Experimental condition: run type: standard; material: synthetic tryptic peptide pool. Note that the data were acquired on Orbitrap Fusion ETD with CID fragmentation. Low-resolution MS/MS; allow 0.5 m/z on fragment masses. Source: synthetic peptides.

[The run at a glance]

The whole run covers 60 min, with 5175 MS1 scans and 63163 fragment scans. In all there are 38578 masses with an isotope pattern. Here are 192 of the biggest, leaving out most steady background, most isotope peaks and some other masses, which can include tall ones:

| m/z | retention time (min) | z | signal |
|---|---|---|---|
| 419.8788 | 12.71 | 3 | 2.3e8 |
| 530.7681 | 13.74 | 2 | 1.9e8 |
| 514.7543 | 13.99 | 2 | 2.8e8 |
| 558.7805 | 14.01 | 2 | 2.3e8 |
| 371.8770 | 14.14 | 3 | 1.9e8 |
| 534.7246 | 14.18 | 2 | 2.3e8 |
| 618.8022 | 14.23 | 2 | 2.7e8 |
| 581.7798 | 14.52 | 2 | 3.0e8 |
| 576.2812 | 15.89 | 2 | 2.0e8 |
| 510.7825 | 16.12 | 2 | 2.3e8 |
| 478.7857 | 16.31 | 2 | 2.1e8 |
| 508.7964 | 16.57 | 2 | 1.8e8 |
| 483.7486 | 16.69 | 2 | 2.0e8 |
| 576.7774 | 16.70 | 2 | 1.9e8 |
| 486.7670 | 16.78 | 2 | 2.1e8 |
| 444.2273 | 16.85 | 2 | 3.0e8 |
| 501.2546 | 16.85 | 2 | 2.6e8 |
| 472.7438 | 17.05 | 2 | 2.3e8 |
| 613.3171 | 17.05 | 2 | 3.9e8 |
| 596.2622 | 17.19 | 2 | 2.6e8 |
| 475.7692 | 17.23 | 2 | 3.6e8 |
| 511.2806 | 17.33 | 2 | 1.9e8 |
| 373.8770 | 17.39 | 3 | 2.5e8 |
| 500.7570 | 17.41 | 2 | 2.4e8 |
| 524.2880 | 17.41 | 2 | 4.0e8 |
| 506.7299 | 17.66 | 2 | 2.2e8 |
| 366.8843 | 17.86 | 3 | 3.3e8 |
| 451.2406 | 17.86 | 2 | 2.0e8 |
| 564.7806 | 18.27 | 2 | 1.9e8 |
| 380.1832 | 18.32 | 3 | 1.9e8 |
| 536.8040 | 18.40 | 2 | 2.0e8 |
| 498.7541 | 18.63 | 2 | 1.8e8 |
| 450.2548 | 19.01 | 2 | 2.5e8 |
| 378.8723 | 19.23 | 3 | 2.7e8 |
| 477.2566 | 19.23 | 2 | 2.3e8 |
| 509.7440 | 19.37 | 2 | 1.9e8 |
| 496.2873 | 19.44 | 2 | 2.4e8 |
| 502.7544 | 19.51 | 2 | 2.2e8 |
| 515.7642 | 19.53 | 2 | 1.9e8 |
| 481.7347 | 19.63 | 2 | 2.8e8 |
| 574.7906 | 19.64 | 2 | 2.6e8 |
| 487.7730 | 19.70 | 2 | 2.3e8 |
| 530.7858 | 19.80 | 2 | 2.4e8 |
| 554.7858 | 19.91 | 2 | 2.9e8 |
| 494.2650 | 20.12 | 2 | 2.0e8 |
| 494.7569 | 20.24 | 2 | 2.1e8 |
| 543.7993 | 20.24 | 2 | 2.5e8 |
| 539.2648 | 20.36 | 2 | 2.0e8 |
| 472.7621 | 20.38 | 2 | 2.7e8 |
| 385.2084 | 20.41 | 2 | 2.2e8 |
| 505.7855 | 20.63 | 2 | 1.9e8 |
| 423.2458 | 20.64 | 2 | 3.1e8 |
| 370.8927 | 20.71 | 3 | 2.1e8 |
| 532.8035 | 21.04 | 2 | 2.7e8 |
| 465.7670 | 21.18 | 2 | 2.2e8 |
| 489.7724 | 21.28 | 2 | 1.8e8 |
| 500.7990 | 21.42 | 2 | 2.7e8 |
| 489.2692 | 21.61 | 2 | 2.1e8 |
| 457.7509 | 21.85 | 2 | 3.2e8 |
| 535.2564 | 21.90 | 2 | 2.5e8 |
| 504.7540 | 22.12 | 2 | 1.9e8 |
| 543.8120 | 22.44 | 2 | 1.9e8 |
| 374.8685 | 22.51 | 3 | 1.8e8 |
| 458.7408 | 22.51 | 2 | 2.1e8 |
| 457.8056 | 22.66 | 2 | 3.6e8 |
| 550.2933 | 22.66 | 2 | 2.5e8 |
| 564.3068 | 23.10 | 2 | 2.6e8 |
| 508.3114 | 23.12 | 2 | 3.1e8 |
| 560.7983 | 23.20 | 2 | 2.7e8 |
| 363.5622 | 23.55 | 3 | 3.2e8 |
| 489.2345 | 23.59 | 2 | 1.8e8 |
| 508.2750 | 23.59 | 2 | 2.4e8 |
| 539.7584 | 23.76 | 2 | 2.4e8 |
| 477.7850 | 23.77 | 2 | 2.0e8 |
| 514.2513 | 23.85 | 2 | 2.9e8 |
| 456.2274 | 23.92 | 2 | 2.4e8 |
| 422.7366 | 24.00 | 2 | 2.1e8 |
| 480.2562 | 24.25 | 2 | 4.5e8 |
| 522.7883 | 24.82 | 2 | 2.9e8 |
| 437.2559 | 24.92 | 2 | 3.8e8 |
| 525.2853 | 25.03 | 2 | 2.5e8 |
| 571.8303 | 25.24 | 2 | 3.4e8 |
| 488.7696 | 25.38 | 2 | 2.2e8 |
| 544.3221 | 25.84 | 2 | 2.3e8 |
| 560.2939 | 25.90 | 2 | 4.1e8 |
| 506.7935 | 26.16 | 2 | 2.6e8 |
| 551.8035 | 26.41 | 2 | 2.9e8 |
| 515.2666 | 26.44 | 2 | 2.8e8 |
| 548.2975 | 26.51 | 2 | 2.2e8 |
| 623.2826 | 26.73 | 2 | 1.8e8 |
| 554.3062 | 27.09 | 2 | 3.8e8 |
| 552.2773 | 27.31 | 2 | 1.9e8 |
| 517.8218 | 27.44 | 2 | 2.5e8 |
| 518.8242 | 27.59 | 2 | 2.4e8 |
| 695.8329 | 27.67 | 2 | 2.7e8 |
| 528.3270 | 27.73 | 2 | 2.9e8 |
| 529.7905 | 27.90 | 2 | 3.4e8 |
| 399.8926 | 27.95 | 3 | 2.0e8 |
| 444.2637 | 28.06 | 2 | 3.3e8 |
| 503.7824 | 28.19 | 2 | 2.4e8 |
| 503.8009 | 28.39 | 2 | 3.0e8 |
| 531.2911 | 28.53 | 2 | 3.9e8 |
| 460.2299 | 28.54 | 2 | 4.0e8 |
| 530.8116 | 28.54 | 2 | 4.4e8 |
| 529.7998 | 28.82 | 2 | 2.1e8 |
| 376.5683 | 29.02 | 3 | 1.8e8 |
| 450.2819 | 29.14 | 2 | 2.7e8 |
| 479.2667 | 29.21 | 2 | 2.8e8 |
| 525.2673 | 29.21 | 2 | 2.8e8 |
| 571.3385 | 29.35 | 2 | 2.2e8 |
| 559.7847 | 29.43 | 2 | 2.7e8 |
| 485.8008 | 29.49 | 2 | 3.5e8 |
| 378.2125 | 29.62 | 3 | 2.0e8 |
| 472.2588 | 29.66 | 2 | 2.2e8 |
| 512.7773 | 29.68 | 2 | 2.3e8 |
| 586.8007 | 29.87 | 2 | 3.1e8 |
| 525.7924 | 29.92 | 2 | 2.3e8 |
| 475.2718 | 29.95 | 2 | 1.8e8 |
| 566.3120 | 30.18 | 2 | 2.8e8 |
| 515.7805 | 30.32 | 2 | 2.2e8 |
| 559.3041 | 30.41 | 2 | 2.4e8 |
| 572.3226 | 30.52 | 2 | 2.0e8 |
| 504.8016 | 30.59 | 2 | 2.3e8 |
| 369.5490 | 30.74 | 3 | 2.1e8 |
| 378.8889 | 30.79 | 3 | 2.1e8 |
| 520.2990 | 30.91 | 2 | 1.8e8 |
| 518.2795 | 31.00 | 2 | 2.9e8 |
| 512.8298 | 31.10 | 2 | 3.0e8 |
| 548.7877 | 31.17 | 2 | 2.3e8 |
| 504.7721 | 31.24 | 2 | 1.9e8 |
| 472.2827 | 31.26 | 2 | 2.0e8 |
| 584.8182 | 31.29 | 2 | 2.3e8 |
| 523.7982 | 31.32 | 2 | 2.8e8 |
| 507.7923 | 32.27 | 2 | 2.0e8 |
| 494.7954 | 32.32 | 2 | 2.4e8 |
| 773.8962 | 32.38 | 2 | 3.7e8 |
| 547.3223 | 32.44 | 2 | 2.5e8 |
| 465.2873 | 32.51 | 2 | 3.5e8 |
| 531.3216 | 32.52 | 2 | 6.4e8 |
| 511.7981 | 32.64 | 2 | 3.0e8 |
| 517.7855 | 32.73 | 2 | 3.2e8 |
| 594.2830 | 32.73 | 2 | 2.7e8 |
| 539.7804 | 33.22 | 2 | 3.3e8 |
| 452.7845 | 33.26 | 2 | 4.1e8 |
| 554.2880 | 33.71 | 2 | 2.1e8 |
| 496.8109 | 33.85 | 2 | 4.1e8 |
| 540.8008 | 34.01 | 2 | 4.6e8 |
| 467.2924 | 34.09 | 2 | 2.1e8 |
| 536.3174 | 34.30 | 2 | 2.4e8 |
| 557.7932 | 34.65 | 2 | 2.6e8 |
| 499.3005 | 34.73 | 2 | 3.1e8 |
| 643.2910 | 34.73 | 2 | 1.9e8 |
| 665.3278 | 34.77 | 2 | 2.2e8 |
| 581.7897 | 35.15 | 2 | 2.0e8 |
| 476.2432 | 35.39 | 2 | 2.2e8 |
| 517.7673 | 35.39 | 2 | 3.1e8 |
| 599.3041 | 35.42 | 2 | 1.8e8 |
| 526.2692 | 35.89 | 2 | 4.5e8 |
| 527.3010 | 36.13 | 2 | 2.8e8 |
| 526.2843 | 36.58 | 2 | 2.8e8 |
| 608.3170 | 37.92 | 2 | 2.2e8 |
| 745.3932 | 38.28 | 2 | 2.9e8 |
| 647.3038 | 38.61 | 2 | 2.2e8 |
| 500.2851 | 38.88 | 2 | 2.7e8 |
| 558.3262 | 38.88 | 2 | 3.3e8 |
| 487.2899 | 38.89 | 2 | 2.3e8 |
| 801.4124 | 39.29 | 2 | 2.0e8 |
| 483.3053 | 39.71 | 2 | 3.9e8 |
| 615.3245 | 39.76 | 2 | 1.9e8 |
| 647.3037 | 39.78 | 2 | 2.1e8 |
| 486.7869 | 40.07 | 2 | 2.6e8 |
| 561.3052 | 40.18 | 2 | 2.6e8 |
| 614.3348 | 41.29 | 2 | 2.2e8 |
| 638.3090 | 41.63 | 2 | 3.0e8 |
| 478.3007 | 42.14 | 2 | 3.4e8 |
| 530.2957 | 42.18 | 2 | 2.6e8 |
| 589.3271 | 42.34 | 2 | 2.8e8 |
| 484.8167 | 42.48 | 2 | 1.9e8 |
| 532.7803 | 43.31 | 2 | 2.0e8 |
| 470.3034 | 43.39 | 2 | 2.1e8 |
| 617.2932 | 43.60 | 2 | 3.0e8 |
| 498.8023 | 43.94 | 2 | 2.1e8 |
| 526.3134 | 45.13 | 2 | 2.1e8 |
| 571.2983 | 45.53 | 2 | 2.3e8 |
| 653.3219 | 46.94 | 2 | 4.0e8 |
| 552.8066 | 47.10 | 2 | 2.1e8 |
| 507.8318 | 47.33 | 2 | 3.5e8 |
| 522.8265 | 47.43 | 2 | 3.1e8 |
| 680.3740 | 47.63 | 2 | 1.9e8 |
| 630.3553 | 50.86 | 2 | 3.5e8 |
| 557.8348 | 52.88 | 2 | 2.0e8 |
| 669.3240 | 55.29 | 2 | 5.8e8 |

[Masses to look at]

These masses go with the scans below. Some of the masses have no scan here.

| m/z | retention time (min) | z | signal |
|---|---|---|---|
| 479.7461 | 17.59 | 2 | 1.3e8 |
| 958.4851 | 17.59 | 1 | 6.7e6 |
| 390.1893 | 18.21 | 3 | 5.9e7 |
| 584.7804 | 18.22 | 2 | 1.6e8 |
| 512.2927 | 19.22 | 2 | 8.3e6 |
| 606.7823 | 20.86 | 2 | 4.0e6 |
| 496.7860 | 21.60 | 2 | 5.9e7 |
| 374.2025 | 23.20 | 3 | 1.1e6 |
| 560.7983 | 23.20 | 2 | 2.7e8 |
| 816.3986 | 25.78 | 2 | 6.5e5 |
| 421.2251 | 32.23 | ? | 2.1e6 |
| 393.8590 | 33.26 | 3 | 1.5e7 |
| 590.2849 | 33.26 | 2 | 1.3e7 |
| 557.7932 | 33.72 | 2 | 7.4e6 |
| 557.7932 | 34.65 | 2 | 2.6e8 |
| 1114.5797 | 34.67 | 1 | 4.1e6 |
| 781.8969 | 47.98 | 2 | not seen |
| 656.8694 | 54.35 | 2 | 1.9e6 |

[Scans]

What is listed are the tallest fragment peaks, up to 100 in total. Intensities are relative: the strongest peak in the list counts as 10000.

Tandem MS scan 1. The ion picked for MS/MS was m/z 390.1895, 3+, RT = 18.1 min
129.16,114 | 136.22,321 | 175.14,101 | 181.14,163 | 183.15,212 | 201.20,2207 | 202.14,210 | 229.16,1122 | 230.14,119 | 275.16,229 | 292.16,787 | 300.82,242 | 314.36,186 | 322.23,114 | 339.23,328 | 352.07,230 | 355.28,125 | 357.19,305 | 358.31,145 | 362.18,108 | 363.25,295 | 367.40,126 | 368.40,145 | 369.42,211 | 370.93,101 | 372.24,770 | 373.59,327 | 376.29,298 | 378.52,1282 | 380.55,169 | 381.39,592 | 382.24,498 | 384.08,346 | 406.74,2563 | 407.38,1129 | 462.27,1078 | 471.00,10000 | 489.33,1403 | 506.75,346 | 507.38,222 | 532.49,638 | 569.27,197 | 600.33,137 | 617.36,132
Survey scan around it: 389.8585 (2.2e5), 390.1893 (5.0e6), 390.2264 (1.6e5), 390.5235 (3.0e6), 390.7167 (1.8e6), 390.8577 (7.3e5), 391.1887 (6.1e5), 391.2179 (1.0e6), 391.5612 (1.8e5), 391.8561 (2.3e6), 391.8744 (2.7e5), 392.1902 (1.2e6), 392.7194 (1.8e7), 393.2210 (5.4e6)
Matched peaks: y5^2+ = 363.25; y6^2+ +S = 406.74; y7^2+ +Q = 471.00; b2 +DL = 229.16; b3 +Q = 357.19; b5^2+ +SR = 300.82; b3-H2O = 339.23; a2 = 201.20
Proposed sequence: DLQSRSC(cam)FR
Confidence: secure, 99%
Alternatives: nothing close

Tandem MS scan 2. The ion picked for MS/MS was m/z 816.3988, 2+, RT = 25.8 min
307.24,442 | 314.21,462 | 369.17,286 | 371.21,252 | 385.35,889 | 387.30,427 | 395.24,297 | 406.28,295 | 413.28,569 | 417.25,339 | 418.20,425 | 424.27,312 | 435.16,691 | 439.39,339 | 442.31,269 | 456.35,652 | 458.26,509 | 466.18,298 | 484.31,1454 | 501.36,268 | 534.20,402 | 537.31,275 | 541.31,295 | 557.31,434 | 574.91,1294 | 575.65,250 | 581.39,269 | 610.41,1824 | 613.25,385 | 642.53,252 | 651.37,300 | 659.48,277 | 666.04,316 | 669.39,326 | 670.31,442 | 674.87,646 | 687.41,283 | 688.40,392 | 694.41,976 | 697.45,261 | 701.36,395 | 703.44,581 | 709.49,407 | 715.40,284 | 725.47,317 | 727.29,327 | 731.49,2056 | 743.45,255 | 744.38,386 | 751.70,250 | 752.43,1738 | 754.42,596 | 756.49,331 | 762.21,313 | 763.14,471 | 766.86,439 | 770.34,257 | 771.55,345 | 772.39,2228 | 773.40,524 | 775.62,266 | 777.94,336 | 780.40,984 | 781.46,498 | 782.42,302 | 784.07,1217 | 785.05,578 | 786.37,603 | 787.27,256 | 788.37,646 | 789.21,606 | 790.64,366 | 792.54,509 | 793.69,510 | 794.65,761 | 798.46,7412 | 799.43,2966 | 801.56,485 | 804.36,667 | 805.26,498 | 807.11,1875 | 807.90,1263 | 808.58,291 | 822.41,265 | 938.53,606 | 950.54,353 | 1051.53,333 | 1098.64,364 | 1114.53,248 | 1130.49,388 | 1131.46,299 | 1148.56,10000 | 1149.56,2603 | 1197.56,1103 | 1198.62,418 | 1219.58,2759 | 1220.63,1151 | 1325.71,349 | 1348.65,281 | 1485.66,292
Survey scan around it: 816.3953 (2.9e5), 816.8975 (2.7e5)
Matched peaks: y2 +C(cam)K = 307.24; y3 +Q = 435.16; y4 +V = 534.20; y5 +C(cam) = 694.41; y6 +Q = 822.41; y8 +TQ = 1051.53; y9 +P = 1148.56; y9^2+ = 574.91; y10 +A = 1219.58; y10^2+ = 610.41; y11 +E = 1348.65; y12^2+ +L = 731.49; b4 = 413.28; b5 +A = 484.31; b6 +P = 581.39; b9 +TQQ = 938.53; b10 +C(cam) = 1098.64; b11 +V = 1197.56; b12 +Q = 1325.71; b13 +C(cam) = 1485.66; y3-H2O = 417.25; y3-NH3 = 418.20; y6-H2O = 804.36; y9-H2O = 1130.49; b4-H2O = 395.24; b8-H2O = 792.54; a4 = 385.35; a5 = 456.35; y9 iso1 = 1149.56; b11 iso1 = 1198.62; y10 iso1 = 1220.63
Proposed sequence: VALEAPTQQC(cam)VQC(cam)K
Confidence: secure, 99%
Alternatives: nothing close

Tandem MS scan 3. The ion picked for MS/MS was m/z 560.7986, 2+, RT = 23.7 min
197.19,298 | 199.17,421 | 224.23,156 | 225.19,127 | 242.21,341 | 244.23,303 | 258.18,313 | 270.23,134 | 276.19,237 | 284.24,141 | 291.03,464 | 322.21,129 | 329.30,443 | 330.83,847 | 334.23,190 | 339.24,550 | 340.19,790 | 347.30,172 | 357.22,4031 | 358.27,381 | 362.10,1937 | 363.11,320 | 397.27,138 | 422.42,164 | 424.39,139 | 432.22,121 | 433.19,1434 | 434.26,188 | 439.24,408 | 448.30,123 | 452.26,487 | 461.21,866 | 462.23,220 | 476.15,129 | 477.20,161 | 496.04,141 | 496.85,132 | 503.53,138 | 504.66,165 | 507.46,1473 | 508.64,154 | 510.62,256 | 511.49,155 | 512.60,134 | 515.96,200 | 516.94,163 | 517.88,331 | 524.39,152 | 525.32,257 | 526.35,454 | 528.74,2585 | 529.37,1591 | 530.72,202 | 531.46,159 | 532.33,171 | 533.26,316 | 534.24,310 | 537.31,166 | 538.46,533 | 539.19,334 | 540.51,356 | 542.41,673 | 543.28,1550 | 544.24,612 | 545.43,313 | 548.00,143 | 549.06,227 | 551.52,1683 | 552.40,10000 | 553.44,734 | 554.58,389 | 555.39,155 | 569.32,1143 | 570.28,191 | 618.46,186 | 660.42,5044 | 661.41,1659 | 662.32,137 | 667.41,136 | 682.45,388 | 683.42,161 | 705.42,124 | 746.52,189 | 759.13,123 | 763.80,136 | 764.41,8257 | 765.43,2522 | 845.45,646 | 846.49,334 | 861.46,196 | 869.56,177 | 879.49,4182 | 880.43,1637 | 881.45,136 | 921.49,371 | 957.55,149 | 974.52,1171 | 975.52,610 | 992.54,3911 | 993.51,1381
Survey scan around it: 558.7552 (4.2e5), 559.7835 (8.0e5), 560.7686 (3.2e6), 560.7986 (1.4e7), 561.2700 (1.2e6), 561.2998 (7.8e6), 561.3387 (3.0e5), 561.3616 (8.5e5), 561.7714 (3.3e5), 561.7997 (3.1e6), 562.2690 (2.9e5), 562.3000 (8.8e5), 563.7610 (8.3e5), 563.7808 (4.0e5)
Matched peaks: y2 +EK = 276.19; y3 +Y = 439.24; y6 +PDL = 764.41; y7 +D = 879.49; y8 +I = 992.54; b2 +KI = 242.21; b3 +D = 357.22; b5 +PD = 569.32; b6 +L = 682.45; b7 +Y = 845.45; b8 +E = 974.52; y2-H2O = 258.18; b3-H2O = 339.24; b3-NH3 = 340.19; a3 = 329.30; b3 iso1 = 358.27; b5 iso1 = 570.28; b6 iso1 = 683.42; y6 iso1 = 765.43; b7 iso1 = 846.49; y7 iso1 = 880.43; y8 iso1 = 993.51
Proposed sequence: KIDPDLYEK
Confidence: secure, 99%
Alternatives: nothing close

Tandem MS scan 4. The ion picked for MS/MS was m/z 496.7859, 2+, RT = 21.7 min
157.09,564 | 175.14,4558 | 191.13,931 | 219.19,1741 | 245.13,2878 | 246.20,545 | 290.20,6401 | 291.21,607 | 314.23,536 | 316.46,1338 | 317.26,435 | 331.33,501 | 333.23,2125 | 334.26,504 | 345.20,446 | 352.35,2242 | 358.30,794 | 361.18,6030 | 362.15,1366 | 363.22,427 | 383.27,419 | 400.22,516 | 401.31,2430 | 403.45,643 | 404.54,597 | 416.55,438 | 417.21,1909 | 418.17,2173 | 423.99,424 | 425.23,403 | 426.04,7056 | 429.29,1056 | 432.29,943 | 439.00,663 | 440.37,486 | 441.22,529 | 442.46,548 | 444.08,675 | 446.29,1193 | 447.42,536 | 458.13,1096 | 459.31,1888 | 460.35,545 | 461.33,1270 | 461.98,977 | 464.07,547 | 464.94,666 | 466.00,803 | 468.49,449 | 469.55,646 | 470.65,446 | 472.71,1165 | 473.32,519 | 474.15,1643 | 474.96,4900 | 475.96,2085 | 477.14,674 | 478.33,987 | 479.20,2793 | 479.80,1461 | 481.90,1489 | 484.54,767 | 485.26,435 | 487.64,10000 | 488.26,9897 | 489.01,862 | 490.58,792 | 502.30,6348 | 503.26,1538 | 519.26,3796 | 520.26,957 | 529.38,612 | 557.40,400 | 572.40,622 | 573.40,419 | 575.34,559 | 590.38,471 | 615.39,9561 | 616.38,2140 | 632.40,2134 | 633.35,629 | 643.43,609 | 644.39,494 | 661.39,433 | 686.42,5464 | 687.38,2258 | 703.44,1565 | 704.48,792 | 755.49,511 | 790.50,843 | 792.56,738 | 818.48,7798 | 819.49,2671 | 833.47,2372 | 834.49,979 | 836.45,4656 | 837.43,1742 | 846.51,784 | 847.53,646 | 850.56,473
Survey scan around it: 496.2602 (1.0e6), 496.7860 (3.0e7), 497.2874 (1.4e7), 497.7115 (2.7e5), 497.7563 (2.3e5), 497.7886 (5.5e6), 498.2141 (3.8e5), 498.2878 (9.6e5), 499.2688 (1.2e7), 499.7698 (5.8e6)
Matched peaks: y1 +R = 175.14; y2 +R = 331.33; y3 +S = 418.17; y4 +T = 519.26; y5 +I = 632.40; y6 +A = 703.44; y6^2+ = 352.35; y7 +F = 850.56; y7^2+ = 426.04; y8^2+ +A = 461.33; b3 +AAF = 290.20; b4 +A = 361.18; b5 +I = 474.15; b6 +T = 575.34; b8 +SR = 818.48; y1-H2O = 157.09; y2-NH3 = 314.23; y3-H2O = 400.22; y7-NH3 = 833.47; b6-H2O = 557.40; a4 = 333.23; a5 = 446.29; a8 = 790.50; prec-H2O^2+ = 487.64; b4 iso1 = 362.15; y4 iso1 = 520.26; y5 iso1 = 633.35; y6 iso1 = 704.48; b8 iso1 = 819.49; y7-NH3 iso1 = 834.49
Proposed sequence: AAFAITSRR
Confidence: secure, 99%
Alternatives: nothing close

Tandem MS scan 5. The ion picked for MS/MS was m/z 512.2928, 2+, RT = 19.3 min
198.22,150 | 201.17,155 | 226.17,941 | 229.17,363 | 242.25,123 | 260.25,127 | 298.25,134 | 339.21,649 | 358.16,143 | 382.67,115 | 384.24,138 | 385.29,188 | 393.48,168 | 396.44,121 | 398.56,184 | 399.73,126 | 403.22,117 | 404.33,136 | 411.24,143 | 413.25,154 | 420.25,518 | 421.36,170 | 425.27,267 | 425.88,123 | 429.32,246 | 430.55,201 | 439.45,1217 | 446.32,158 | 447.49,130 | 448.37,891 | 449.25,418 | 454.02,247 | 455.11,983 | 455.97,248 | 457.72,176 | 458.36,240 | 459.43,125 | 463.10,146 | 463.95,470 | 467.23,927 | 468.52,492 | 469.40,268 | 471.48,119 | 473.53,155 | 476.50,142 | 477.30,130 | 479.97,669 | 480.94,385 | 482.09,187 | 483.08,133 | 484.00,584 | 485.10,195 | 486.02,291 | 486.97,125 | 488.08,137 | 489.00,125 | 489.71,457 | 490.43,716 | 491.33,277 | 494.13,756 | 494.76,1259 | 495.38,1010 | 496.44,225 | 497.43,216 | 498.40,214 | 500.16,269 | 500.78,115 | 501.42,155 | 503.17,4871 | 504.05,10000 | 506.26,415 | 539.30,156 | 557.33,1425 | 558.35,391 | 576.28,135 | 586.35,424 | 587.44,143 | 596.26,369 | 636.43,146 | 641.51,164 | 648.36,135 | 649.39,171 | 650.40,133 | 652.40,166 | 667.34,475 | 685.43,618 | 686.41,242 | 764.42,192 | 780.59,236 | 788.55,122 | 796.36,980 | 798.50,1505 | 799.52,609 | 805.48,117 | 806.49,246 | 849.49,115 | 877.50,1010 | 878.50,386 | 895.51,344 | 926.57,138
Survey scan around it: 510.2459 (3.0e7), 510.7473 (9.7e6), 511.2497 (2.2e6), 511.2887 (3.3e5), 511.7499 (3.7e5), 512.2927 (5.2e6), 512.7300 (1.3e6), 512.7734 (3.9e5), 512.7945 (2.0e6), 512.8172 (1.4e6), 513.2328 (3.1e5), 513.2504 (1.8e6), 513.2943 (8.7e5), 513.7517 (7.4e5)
Matched peaks: y3 +C(cam)IK = 420.25; y4 +H = 557.33; y5 +K = 685.43; y6 +L = 798.50; b2 +PQ = 226.17; b3 +L = 339.21; b4 +K = 467.23; b7 +HC(cam)I = 877.50; b7^2+ = 439.45; b5-H2O = 586.35; prec-H2O^2+ = 503.17; y3 iso1 = 421.36; y4 iso1 = 558.35; y5 iso1 = 686.41; y6 iso1 = 799.52; b7 iso1 = 878.50
Proposed sequence: PQLKHC(cam)IK
Confidence: secure, 99%
Alternatives: nothing close

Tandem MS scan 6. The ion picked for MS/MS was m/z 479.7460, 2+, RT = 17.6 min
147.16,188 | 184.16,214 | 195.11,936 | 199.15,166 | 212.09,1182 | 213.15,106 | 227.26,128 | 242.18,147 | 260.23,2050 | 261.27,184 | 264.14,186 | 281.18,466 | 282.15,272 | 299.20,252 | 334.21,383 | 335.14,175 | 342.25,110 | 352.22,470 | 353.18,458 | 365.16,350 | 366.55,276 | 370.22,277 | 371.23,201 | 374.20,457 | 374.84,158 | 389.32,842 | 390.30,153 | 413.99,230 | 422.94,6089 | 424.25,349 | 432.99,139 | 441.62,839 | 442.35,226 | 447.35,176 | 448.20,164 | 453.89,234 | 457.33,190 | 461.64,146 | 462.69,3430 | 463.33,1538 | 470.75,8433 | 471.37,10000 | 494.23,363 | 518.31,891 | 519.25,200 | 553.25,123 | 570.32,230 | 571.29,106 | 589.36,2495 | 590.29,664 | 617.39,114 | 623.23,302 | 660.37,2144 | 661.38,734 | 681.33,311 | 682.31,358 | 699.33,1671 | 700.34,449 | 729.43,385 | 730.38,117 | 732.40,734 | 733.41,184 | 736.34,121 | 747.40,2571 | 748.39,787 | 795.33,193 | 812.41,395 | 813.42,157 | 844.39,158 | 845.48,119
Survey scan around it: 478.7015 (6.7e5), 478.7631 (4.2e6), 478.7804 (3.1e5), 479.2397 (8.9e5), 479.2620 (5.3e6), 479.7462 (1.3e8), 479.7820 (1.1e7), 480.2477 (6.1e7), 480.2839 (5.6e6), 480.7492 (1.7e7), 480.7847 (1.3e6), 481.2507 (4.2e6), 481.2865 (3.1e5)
Matched peaks: y2 +LK = 260.23; y3 +E = 389.32; y4 +E = 518.31; y5 +A = 589.36; y6 +A = 660.37; y7 +S = 747.40; y7^2+ = 374.20; y8^2+ +P = 422.94; b2 +NP = 212.09; b3 +S = 299.20; b4 +A = 370.22; b6 +AE = 570.32; b7 +E = 699.33; b8 +L = 812.41; y7-H2O = 729.43; b2-NH3 = 195.11; b3-H2O = 281.18; b4-H2O = 352.22; b5-NH3 = 424.25; b7-H2O = 681.33; b7-NH3 = 682.31; a2 = 184.16; prec-H2O^2+ = 470.75; y3 iso1 = 390.30; y4 iso1 = 519.25; y5 iso1 = 590.29; y6 iso1 = 661.38; b7 iso1 = 700.34; y7 iso1 = 748.39; b8 iso1 = 813.42
Proposed sequence: NPSAAEELK
Confidence: secure, 99%
Alternatives: nothing close

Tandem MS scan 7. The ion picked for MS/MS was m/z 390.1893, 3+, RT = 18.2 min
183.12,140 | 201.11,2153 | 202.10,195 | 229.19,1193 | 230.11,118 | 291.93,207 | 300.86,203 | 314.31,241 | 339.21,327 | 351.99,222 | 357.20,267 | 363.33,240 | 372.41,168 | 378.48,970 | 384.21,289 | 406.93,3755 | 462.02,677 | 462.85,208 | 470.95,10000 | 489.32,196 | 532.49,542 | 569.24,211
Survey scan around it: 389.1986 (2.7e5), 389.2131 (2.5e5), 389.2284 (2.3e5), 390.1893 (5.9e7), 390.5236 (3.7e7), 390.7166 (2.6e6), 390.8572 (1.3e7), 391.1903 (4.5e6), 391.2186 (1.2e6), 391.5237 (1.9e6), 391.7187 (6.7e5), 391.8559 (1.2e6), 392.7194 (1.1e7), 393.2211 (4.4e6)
Same precursor as scan 1 and at about the same time. Shared peaks include that scan's b2, b3, b5^2+, y5^2+, y6^2+ and y7^2+.
Matched peaks: y4 = 569.24; y5^2+ +R = 363.33; y6^2+ +S = 406.93; y7^2+ +Q = 470.95; y7^3+ = 314.31; y8^3+ +L = 351.99; b2 +DL = 229.19; b3 +Q = 357.20; b5^2+ +SR = 300.86; b3-H2O = 339.21; a2 = 201.11
Proposed sequence: DLQSRSC(cam)FR
Confidence: secure, 99%
Alternatives: nothing close

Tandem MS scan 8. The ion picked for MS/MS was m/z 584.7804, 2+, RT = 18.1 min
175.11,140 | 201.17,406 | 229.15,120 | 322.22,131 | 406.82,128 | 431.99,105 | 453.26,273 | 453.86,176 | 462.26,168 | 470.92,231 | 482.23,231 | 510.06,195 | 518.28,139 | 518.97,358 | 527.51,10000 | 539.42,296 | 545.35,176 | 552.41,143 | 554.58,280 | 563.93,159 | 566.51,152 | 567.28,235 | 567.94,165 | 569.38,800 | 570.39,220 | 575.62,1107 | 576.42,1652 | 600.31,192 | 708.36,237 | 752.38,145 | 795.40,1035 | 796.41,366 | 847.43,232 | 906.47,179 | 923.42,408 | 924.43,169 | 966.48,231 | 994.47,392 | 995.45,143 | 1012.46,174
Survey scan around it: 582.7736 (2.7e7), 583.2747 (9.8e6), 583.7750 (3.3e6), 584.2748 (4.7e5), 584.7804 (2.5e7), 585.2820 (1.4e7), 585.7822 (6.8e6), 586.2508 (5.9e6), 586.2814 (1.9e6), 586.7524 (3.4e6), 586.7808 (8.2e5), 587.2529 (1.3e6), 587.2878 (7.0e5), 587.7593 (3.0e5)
Matched peaks: y1 +R = 175.11; y2 +F = 322.22; y3 +C(cam) = 482.23; y4 +S = 569.38; y7^2+ +QSR = 470.92; y8^2+ +L = 527.51; b5 = 600.31; b7 +SC(cam) = 847.43; b8 +F = 994.47; y5-NH3 = 708.36; y6-NH3 = 795.40; y7-NH3 = 923.42; a2 = 201.17; a8 = 966.48; prec-H2O^2+ = 575.62; y4 iso1 = 570.39; y6-NH3 iso1 = 796.41; y7-NH3 iso1 = 924.43; b8 iso1 = 995.45
Proposed sequence: DLQSRSC(cam)FR
Confidence: secure, 99%
Alternatives: nothing close

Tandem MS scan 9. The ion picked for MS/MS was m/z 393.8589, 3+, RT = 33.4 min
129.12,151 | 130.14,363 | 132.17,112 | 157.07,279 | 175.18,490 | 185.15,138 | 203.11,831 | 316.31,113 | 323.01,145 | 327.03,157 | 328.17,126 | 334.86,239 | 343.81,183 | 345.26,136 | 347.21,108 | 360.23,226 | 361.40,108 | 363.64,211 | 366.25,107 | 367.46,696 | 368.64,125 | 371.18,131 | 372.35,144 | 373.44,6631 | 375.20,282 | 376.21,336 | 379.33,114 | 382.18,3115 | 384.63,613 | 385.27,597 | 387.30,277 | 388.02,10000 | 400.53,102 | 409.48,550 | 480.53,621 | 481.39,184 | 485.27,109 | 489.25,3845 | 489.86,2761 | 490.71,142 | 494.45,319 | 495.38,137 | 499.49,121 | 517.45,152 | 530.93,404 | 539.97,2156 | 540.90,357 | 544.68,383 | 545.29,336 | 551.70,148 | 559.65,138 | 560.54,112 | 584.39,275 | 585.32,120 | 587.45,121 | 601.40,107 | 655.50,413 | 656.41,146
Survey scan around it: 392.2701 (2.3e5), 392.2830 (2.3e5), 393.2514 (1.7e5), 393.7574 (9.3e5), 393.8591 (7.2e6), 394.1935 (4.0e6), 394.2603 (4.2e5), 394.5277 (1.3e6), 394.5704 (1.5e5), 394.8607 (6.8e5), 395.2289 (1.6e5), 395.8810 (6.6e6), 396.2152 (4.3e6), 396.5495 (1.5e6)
Matched peaks: y4 = 494.45; y6^2+ +WH = 409.48; y7^2+ +C(cam) = 489.25; y8^2+ +T = 539.97; b2 +TT = 203.11; b6^2+ = 387.30; y1-NH3 = 130.14; a2 = 175.18; prec-H2O^3+ = 388.02; y4 iso1 = 495.38
Proposed sequence: TTC(cam)WHSLFK
Confidence: secure, 99%
Alternatives: nothing close

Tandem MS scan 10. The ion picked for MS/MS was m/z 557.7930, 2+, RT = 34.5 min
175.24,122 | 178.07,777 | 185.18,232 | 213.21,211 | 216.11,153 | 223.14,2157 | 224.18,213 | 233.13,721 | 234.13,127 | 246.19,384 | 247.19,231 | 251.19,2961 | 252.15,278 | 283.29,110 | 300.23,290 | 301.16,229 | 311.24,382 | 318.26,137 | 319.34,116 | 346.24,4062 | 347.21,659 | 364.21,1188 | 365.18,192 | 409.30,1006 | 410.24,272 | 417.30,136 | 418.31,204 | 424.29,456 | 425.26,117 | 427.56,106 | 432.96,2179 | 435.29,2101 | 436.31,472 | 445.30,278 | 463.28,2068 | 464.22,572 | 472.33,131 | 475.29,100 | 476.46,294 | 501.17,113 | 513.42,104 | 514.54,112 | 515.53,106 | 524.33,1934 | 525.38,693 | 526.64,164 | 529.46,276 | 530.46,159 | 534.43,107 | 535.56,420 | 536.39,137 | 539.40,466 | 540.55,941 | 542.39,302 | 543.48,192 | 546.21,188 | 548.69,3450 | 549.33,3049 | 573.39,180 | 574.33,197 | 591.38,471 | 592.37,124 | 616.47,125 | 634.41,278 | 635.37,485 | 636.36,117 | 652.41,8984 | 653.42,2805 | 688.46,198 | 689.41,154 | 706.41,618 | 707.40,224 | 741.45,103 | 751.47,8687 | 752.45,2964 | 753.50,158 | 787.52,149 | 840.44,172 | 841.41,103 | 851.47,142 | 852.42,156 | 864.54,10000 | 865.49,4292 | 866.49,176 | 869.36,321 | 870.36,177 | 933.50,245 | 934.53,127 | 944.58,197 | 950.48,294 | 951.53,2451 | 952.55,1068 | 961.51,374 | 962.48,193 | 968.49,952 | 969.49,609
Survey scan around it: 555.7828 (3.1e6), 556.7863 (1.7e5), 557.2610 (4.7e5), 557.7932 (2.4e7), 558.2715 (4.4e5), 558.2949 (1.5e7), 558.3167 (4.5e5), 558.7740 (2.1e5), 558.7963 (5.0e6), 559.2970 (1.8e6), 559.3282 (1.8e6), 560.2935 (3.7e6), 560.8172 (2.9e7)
Matched peaks: y2 +VK = 246.19; y3 +Y = 409.30; y4 +D = 524.33; y5 +Q = 652.41; y6 +V = 751.47; y7 +L = 864.54; y7^2+ = 432.96; y8 +S = 951.53; y8^2+ = 476.46; b2 +YS = 251.19; b3 +L = 364.21; b4 +V = 463.28; b5 +Q = 591.38; b6 +D = 706.41; b7 +Y = 869.36; b8 +V = 968.49; y5-H2O = 634.41; y5-NH3 = 635.37; y8-H2O = 933.50; b2-H2O = 233.13; b3-H2O = 346.24; b4-H2O = 445.30; b8-H2O = 950.48; a2 = 223.14; a4 = 435.29; prec-H2O^2+ = 548.69; b3 iso1 = 365.18; y3 iso1 = 410.24; b4 iso1 = 464.22; y4 iso1 = 525.38; b5 iso1 = 592.37; y5-NH3 iso1 = 636.36; y5 iso1 = 653.42; b6 iso1 = 707.40; y6 iso1 = 752.45; y7 iso1 = 865.49; b7 iso1 = 870.36; y8 iso1 = 952.55; b8 iso1 = 969.49
Proposed sequence: YSLVQDYVK
Confidence: secure, 99%
Alternatives: nothing close

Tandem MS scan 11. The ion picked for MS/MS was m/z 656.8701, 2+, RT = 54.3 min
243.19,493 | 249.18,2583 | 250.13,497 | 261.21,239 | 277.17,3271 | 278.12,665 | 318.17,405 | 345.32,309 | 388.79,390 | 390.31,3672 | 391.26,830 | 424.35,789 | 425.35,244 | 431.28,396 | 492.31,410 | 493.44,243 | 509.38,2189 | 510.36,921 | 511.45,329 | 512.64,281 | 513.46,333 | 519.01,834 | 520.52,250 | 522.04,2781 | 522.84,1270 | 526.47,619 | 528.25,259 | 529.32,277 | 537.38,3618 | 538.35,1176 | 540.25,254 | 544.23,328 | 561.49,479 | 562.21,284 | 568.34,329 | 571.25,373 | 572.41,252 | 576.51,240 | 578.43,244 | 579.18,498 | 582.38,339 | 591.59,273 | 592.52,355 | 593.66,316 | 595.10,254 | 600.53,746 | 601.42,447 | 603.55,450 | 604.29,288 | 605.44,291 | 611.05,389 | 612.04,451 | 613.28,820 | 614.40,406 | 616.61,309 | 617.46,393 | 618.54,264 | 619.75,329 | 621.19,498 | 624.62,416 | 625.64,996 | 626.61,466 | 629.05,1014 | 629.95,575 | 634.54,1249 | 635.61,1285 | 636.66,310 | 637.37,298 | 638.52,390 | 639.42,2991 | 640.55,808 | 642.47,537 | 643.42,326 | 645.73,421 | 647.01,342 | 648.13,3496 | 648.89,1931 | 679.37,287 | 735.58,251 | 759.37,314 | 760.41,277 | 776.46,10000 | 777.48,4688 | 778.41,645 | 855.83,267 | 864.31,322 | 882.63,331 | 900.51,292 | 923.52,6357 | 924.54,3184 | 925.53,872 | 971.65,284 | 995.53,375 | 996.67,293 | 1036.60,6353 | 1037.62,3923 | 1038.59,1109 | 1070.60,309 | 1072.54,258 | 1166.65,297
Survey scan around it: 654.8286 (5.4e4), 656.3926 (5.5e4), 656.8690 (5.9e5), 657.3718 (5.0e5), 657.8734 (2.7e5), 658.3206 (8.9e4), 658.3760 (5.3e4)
Matched peaks: y2 +NK = 261.21; y3 +G = 318.17; y4 +L = 431.28; y5 +F = 578.43; y6 +T = 679.37; y7 +P = 776.46; y8 +F = 923.52; y9 +L = 1036.60; y9^2+ = 519.01; b2 +LY = 277.17; b3 +L = 390.31; b4 +F = 537.38; b5 +P = 634.54; b6 +T = 735.58; b7 +F = 882.63; b8 +L = 995.53; b10 +GN = 1166.65; y2-H2O = 243.19; a2 = 249.18; a4 = 509.38; prec-H2O^2+ = 648.13; b3 iso1 = 391.26; b4 iso1 = 538.35; y7 iso1 = 777.48; y8 iso1 = 924.54; b8 iso1 = 996.67; y9 iso1 = 1037.62
Proposed sequence: LYLFPTFLGNK
Confidence: secure, 99%
Alternatives: nothing close

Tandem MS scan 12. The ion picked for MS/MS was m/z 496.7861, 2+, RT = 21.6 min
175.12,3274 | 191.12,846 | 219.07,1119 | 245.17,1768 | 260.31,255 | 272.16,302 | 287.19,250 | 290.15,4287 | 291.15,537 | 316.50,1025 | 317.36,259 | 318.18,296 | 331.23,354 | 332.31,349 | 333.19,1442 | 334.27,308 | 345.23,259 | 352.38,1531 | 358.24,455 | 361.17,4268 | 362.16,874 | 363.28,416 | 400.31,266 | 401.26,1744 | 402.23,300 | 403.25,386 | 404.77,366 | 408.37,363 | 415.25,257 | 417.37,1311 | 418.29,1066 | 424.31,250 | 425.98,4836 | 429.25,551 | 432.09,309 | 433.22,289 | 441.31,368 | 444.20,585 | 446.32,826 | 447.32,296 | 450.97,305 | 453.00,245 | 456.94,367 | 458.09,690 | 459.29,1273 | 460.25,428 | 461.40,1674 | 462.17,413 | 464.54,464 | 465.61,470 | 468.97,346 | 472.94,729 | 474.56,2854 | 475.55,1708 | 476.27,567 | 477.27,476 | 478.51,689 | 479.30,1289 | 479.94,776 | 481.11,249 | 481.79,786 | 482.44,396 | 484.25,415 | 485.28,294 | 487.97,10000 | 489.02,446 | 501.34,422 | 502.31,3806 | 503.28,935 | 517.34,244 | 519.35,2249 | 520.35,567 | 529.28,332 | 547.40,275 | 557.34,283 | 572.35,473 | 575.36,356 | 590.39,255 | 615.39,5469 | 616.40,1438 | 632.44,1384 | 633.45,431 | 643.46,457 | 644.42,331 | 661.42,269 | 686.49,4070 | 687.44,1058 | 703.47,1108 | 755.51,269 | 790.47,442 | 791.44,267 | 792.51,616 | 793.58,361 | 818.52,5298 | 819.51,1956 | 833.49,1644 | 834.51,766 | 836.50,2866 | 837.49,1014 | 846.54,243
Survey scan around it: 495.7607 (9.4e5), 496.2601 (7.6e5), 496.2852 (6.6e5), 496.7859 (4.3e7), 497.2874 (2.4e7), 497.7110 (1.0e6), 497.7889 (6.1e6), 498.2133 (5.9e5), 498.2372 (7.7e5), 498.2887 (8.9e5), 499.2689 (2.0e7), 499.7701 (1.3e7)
Same precursor as scan 4 and at about the same time. Recurring here: that scan's y2, y3, y4, y5, y6, y6^2+, y7^2+ and y8^2+.
Matched peaks: y1 +R = 175.12; y2 +R = 331.23; y3 +S = 418.29; y4 +T = 519.35; y5 +I = 632.44; y6 +A = 703.47; y6^2+ = 352.38; y7^2+ +F = 425.98; y8^2+ +A = 461.40; b3 +AAF = 290.15; b4 +A = 361.17; b6 +IT = 575.36; b8 +SR = 818.52; y3-H2O = 400.31; y3-NH3 = 401.26; y4-H2O = 501.34; y4-NH3 = 502.31; y5-NH3 = 615.39; y6-NH3 = 686.49; y7-NH3 = 833.49; b3-H2O = 272.16; b6-H2O = 557.34; a4 = 333.19; a5 = 446.32; prec-H2O^2+ = 487.97; b4 iso1 = 362.16; y3-NH3 iso1 = 402.23; y4-NH3 iso1 = 503.28; y4 iso1 = 520.35; y5-NH3 iso1 = 616.40; y5 iso1 = 633.45; y6-NH3 iso1 = 687.44; b8 iso1 = 819.51; y7-NH3 iso1 = 834.51
Proposed sequence: AAFAITSRR
Confidence: secure, 99%
Alternatives: nothing close

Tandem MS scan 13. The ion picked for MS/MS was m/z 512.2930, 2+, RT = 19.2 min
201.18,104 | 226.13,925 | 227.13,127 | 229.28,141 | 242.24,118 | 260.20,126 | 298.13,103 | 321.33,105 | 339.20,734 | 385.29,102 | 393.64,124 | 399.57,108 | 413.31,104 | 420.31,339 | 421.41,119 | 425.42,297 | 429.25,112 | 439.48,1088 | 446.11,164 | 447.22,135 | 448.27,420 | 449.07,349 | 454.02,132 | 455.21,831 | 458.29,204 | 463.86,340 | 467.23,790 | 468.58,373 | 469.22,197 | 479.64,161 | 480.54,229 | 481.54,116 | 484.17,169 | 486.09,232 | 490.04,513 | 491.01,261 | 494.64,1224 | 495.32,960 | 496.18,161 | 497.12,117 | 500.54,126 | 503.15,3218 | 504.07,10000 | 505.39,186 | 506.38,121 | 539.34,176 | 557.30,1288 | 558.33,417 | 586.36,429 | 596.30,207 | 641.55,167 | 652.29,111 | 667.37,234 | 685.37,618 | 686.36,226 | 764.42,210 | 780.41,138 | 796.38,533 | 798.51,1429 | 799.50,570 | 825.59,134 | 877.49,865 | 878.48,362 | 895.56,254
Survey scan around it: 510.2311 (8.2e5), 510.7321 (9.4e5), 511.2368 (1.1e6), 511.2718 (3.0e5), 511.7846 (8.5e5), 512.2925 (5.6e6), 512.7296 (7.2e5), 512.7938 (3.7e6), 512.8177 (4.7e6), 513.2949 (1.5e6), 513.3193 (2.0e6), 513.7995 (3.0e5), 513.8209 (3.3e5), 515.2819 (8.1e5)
The same precursor as scan 5 and at about the same time. The peaks in common include that scan's b3, b4, b7, b7^2+, y3, y4, y5 and y6.
Matched peaks: y3 +C(cam)IK = 420.31; y4 +H = 557.30; y5 +K = 685.37; y6 +L = 798.51; y7^2+ +Q = 463.86; b2 +PQ = 226.13; b3 +L = 339.20; b4 +K = 467.23; b6 +HC(cam) = 764.42; b7 +I = 877.49; b7^2+ = 439.48; y5-H2O = 667.37; b5-H2O = 586.36; prec-H2O^2+ = 503.15; y3 iso1 = 421.41; y4 iso1 = 558.33; y5 iso1 = 686.36; y6 iso1 = 799.50; b7 iso1 = 878.48
Proposed sequence: PQLKHC(cam)IK
Confidence: secure, 99%
Alternatives: nothing close

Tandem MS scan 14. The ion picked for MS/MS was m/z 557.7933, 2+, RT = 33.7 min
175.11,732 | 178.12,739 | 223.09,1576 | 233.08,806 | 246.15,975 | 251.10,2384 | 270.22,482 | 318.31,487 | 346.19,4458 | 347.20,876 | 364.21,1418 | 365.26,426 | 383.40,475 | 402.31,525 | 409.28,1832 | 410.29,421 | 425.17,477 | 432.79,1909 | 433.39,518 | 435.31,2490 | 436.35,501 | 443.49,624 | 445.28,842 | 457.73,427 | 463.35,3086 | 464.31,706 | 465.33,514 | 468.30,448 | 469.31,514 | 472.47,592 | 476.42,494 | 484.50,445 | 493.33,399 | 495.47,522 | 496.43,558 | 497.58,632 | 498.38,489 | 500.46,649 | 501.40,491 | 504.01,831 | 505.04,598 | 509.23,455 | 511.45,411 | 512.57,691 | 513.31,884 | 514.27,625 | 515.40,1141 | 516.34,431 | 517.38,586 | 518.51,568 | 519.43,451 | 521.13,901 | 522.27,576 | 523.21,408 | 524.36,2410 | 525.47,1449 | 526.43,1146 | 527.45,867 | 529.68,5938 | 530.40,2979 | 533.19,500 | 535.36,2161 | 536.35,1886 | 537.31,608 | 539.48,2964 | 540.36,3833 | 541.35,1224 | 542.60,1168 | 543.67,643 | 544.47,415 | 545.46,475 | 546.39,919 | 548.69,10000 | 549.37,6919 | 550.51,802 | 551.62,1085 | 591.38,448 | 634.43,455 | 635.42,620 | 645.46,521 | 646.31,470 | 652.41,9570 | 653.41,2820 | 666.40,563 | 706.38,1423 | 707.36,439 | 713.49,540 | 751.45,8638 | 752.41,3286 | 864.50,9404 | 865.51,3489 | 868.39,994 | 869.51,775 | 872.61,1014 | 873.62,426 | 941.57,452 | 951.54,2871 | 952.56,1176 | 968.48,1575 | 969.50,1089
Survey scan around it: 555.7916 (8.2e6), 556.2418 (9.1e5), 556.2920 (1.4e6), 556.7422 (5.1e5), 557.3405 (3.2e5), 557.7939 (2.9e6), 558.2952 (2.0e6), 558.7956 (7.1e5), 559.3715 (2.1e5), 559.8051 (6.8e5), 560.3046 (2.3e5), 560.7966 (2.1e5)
The same precursor as scan 10. Shared peaks include that scan's y2, y3, y4, y5, y6, y7, y7^2+ and y8.
Matched peaks: y2 +VK = 246.15; y3 +Y = 409.28; y4 +D = 524.36; y5 +Q = 652.41; y6 +V = 751.45; y7 +L = 864.50; y7^2+ = 432.79; y8 +S = 951.54; b2 +YS = 251.10; b3 +L = 364.21; b4 +V = 463.35; b5 +Q = 591.38; b6 +D = 706.38; b8 +YV = 968.48; y5-H2O = 634.43; y5-NH3 = 635.42; b2-H2O = 233.08; b3-H2O = 346.19; b4-H2O = 445.28; a2 = 223.09; a4 = 435.31; prec-H2O^2+ = 548.69; b3 iso1 = 365.26; y3 iso1 = 410.29; b4 iso1 = 464.31; y5 iso1 = 653.41; b6 iso1 = 707.36; y6 iso1 = 752.41; y7 iso1 = 865.51; y8 iso1 = 952.56; b8 iso1 = 969.50
Proposed sequence: YSLVQDYVK
Confidence: secure, 99%
Alternatives: nothing close

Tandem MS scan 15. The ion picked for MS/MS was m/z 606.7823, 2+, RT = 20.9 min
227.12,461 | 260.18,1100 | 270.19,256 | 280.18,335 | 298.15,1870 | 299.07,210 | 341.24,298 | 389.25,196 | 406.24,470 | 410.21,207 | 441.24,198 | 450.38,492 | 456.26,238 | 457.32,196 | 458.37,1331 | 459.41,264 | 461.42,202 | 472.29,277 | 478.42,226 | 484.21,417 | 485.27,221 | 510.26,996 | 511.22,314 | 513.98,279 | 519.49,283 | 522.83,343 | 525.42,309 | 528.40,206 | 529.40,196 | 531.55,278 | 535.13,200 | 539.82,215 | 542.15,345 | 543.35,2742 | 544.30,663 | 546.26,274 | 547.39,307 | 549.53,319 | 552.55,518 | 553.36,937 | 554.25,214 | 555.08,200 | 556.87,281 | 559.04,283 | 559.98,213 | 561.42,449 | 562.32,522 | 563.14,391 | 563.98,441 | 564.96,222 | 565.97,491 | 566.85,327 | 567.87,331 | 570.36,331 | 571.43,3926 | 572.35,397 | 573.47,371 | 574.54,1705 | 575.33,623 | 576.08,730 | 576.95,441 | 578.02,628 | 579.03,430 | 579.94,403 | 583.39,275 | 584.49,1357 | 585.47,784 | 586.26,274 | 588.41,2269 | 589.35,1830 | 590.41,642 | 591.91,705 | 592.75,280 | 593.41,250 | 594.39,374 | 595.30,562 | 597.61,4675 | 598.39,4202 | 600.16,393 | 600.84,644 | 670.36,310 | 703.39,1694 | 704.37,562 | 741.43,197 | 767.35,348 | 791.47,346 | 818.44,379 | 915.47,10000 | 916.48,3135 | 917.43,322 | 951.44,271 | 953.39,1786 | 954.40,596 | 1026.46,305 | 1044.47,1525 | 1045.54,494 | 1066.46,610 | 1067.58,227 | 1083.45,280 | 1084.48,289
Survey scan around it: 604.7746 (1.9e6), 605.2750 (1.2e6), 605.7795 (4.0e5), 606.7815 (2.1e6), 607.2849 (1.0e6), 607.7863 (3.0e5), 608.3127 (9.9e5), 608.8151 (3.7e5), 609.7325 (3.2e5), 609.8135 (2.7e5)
Matched peaks: y2 +LK = 260.18; y3 +E = 389.25; y5 +PG = 543.35; y6 +C(cam) = 703.39; y7 +D = 818.44; y8 +P = 915.47; y8^2+ = 458.37; y9 +E = 1044.47; y10^2+ +P = 571.43; b3 +APE = 298.15; b5 +PD = 510.26; b6 +C(cam) = 670.36; b7 +P = 767.35; b9 +GE = 953.39; b10 +L = 1066.46; y9-H2O = 1026.46; b3-H2O = 280.18; a3 = 270.19; prec-H2O^2+ = 597.61; b5 iso1 = 511.22; y5 iso1 = 544.30; y6 iso1 = 704.37; y8 iso1 = 916.48; b9 iso1 = 954.40; y9 iso1 = 1045.54; b10 iso1 = 1067.58
Proposed sequence: APEPDC(cam)PGELK
Confidence: secure, 99%
Alternatives: nothing close

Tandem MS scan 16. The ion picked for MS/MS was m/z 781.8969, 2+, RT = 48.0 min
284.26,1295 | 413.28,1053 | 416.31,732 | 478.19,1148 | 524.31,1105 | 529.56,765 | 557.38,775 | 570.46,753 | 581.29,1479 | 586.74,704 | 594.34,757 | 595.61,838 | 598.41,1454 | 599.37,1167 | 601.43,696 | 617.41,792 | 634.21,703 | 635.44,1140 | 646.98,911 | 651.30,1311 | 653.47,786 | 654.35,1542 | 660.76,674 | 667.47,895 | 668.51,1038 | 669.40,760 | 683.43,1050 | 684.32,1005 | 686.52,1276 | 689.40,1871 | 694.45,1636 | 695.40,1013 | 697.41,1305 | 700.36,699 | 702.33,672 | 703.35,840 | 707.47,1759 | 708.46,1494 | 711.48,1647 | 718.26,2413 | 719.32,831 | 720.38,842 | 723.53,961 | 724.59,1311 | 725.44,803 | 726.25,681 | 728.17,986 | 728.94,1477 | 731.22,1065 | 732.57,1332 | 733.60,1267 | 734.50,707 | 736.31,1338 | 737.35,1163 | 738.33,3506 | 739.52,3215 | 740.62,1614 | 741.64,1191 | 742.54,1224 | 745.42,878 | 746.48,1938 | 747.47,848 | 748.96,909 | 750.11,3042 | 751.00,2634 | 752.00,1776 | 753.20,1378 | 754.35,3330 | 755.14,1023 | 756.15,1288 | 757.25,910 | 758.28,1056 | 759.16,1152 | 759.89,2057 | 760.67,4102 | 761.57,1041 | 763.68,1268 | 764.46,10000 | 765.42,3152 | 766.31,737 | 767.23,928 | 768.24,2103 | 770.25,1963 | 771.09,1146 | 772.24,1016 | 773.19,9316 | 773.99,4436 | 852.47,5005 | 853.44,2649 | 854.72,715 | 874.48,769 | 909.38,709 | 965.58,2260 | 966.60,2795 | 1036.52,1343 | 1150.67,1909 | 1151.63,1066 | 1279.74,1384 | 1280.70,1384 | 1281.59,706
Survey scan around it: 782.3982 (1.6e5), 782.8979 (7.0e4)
Matched peaks: y4 = 416.31; y5 +L = 529.56; y6 +C(cam) = 689.40; y7 +Y = 852.47; y8 +I = 965.58; y9 +A = 1036.52; y10 +N = 1150.67; y11 +E = 1279.74; b2 +PW = 284.26; b3 +E = 413.28; b5 +NA = 598.41; b6 +I = 711.48; b7 +Y = 874.48; b5-NH3 = 581.29; prec-H2O^2+ = 773.19; y7 iso1 = 853.44; y10 iso1 = 1151.63; y11 iso1 = 1280.70
Proposed sequence: PWENAIYC(cam)LAVAR
Confidence: secure, 99%
Alternatives: nothing close

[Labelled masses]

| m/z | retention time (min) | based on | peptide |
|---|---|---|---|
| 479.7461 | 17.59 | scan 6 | NPSAAEELK |
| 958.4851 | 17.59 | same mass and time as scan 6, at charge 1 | NPSAAEELK |
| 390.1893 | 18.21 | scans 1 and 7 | DLQSRSC(cam)FR |
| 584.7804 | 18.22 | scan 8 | DLQSRSC(cam)FR |
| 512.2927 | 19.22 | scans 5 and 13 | PQLKHC(cam)IK |
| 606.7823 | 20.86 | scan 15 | APEPDC(cam)PGELK |
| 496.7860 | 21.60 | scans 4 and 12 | AAFAITSRR |
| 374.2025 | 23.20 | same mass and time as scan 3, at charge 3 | KIDPDLYEK |
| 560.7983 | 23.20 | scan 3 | KIDPDLYEK |
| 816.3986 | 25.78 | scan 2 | VALEAPTQQC(cam)VQC(cam)K |
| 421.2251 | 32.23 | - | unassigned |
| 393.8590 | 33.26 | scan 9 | TTC(cam)WHSLFK |
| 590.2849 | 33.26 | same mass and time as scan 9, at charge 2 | TTC(cam)WHSLFK |
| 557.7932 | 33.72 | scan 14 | YSLVQDYVK |
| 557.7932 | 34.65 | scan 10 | YSLVQDYVK |
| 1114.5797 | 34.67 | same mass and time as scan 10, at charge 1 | YSLVQDYVK |
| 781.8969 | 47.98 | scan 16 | PWENAIYC(cam)LAVAR |
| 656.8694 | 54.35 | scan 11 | LYLFPTFLGNK |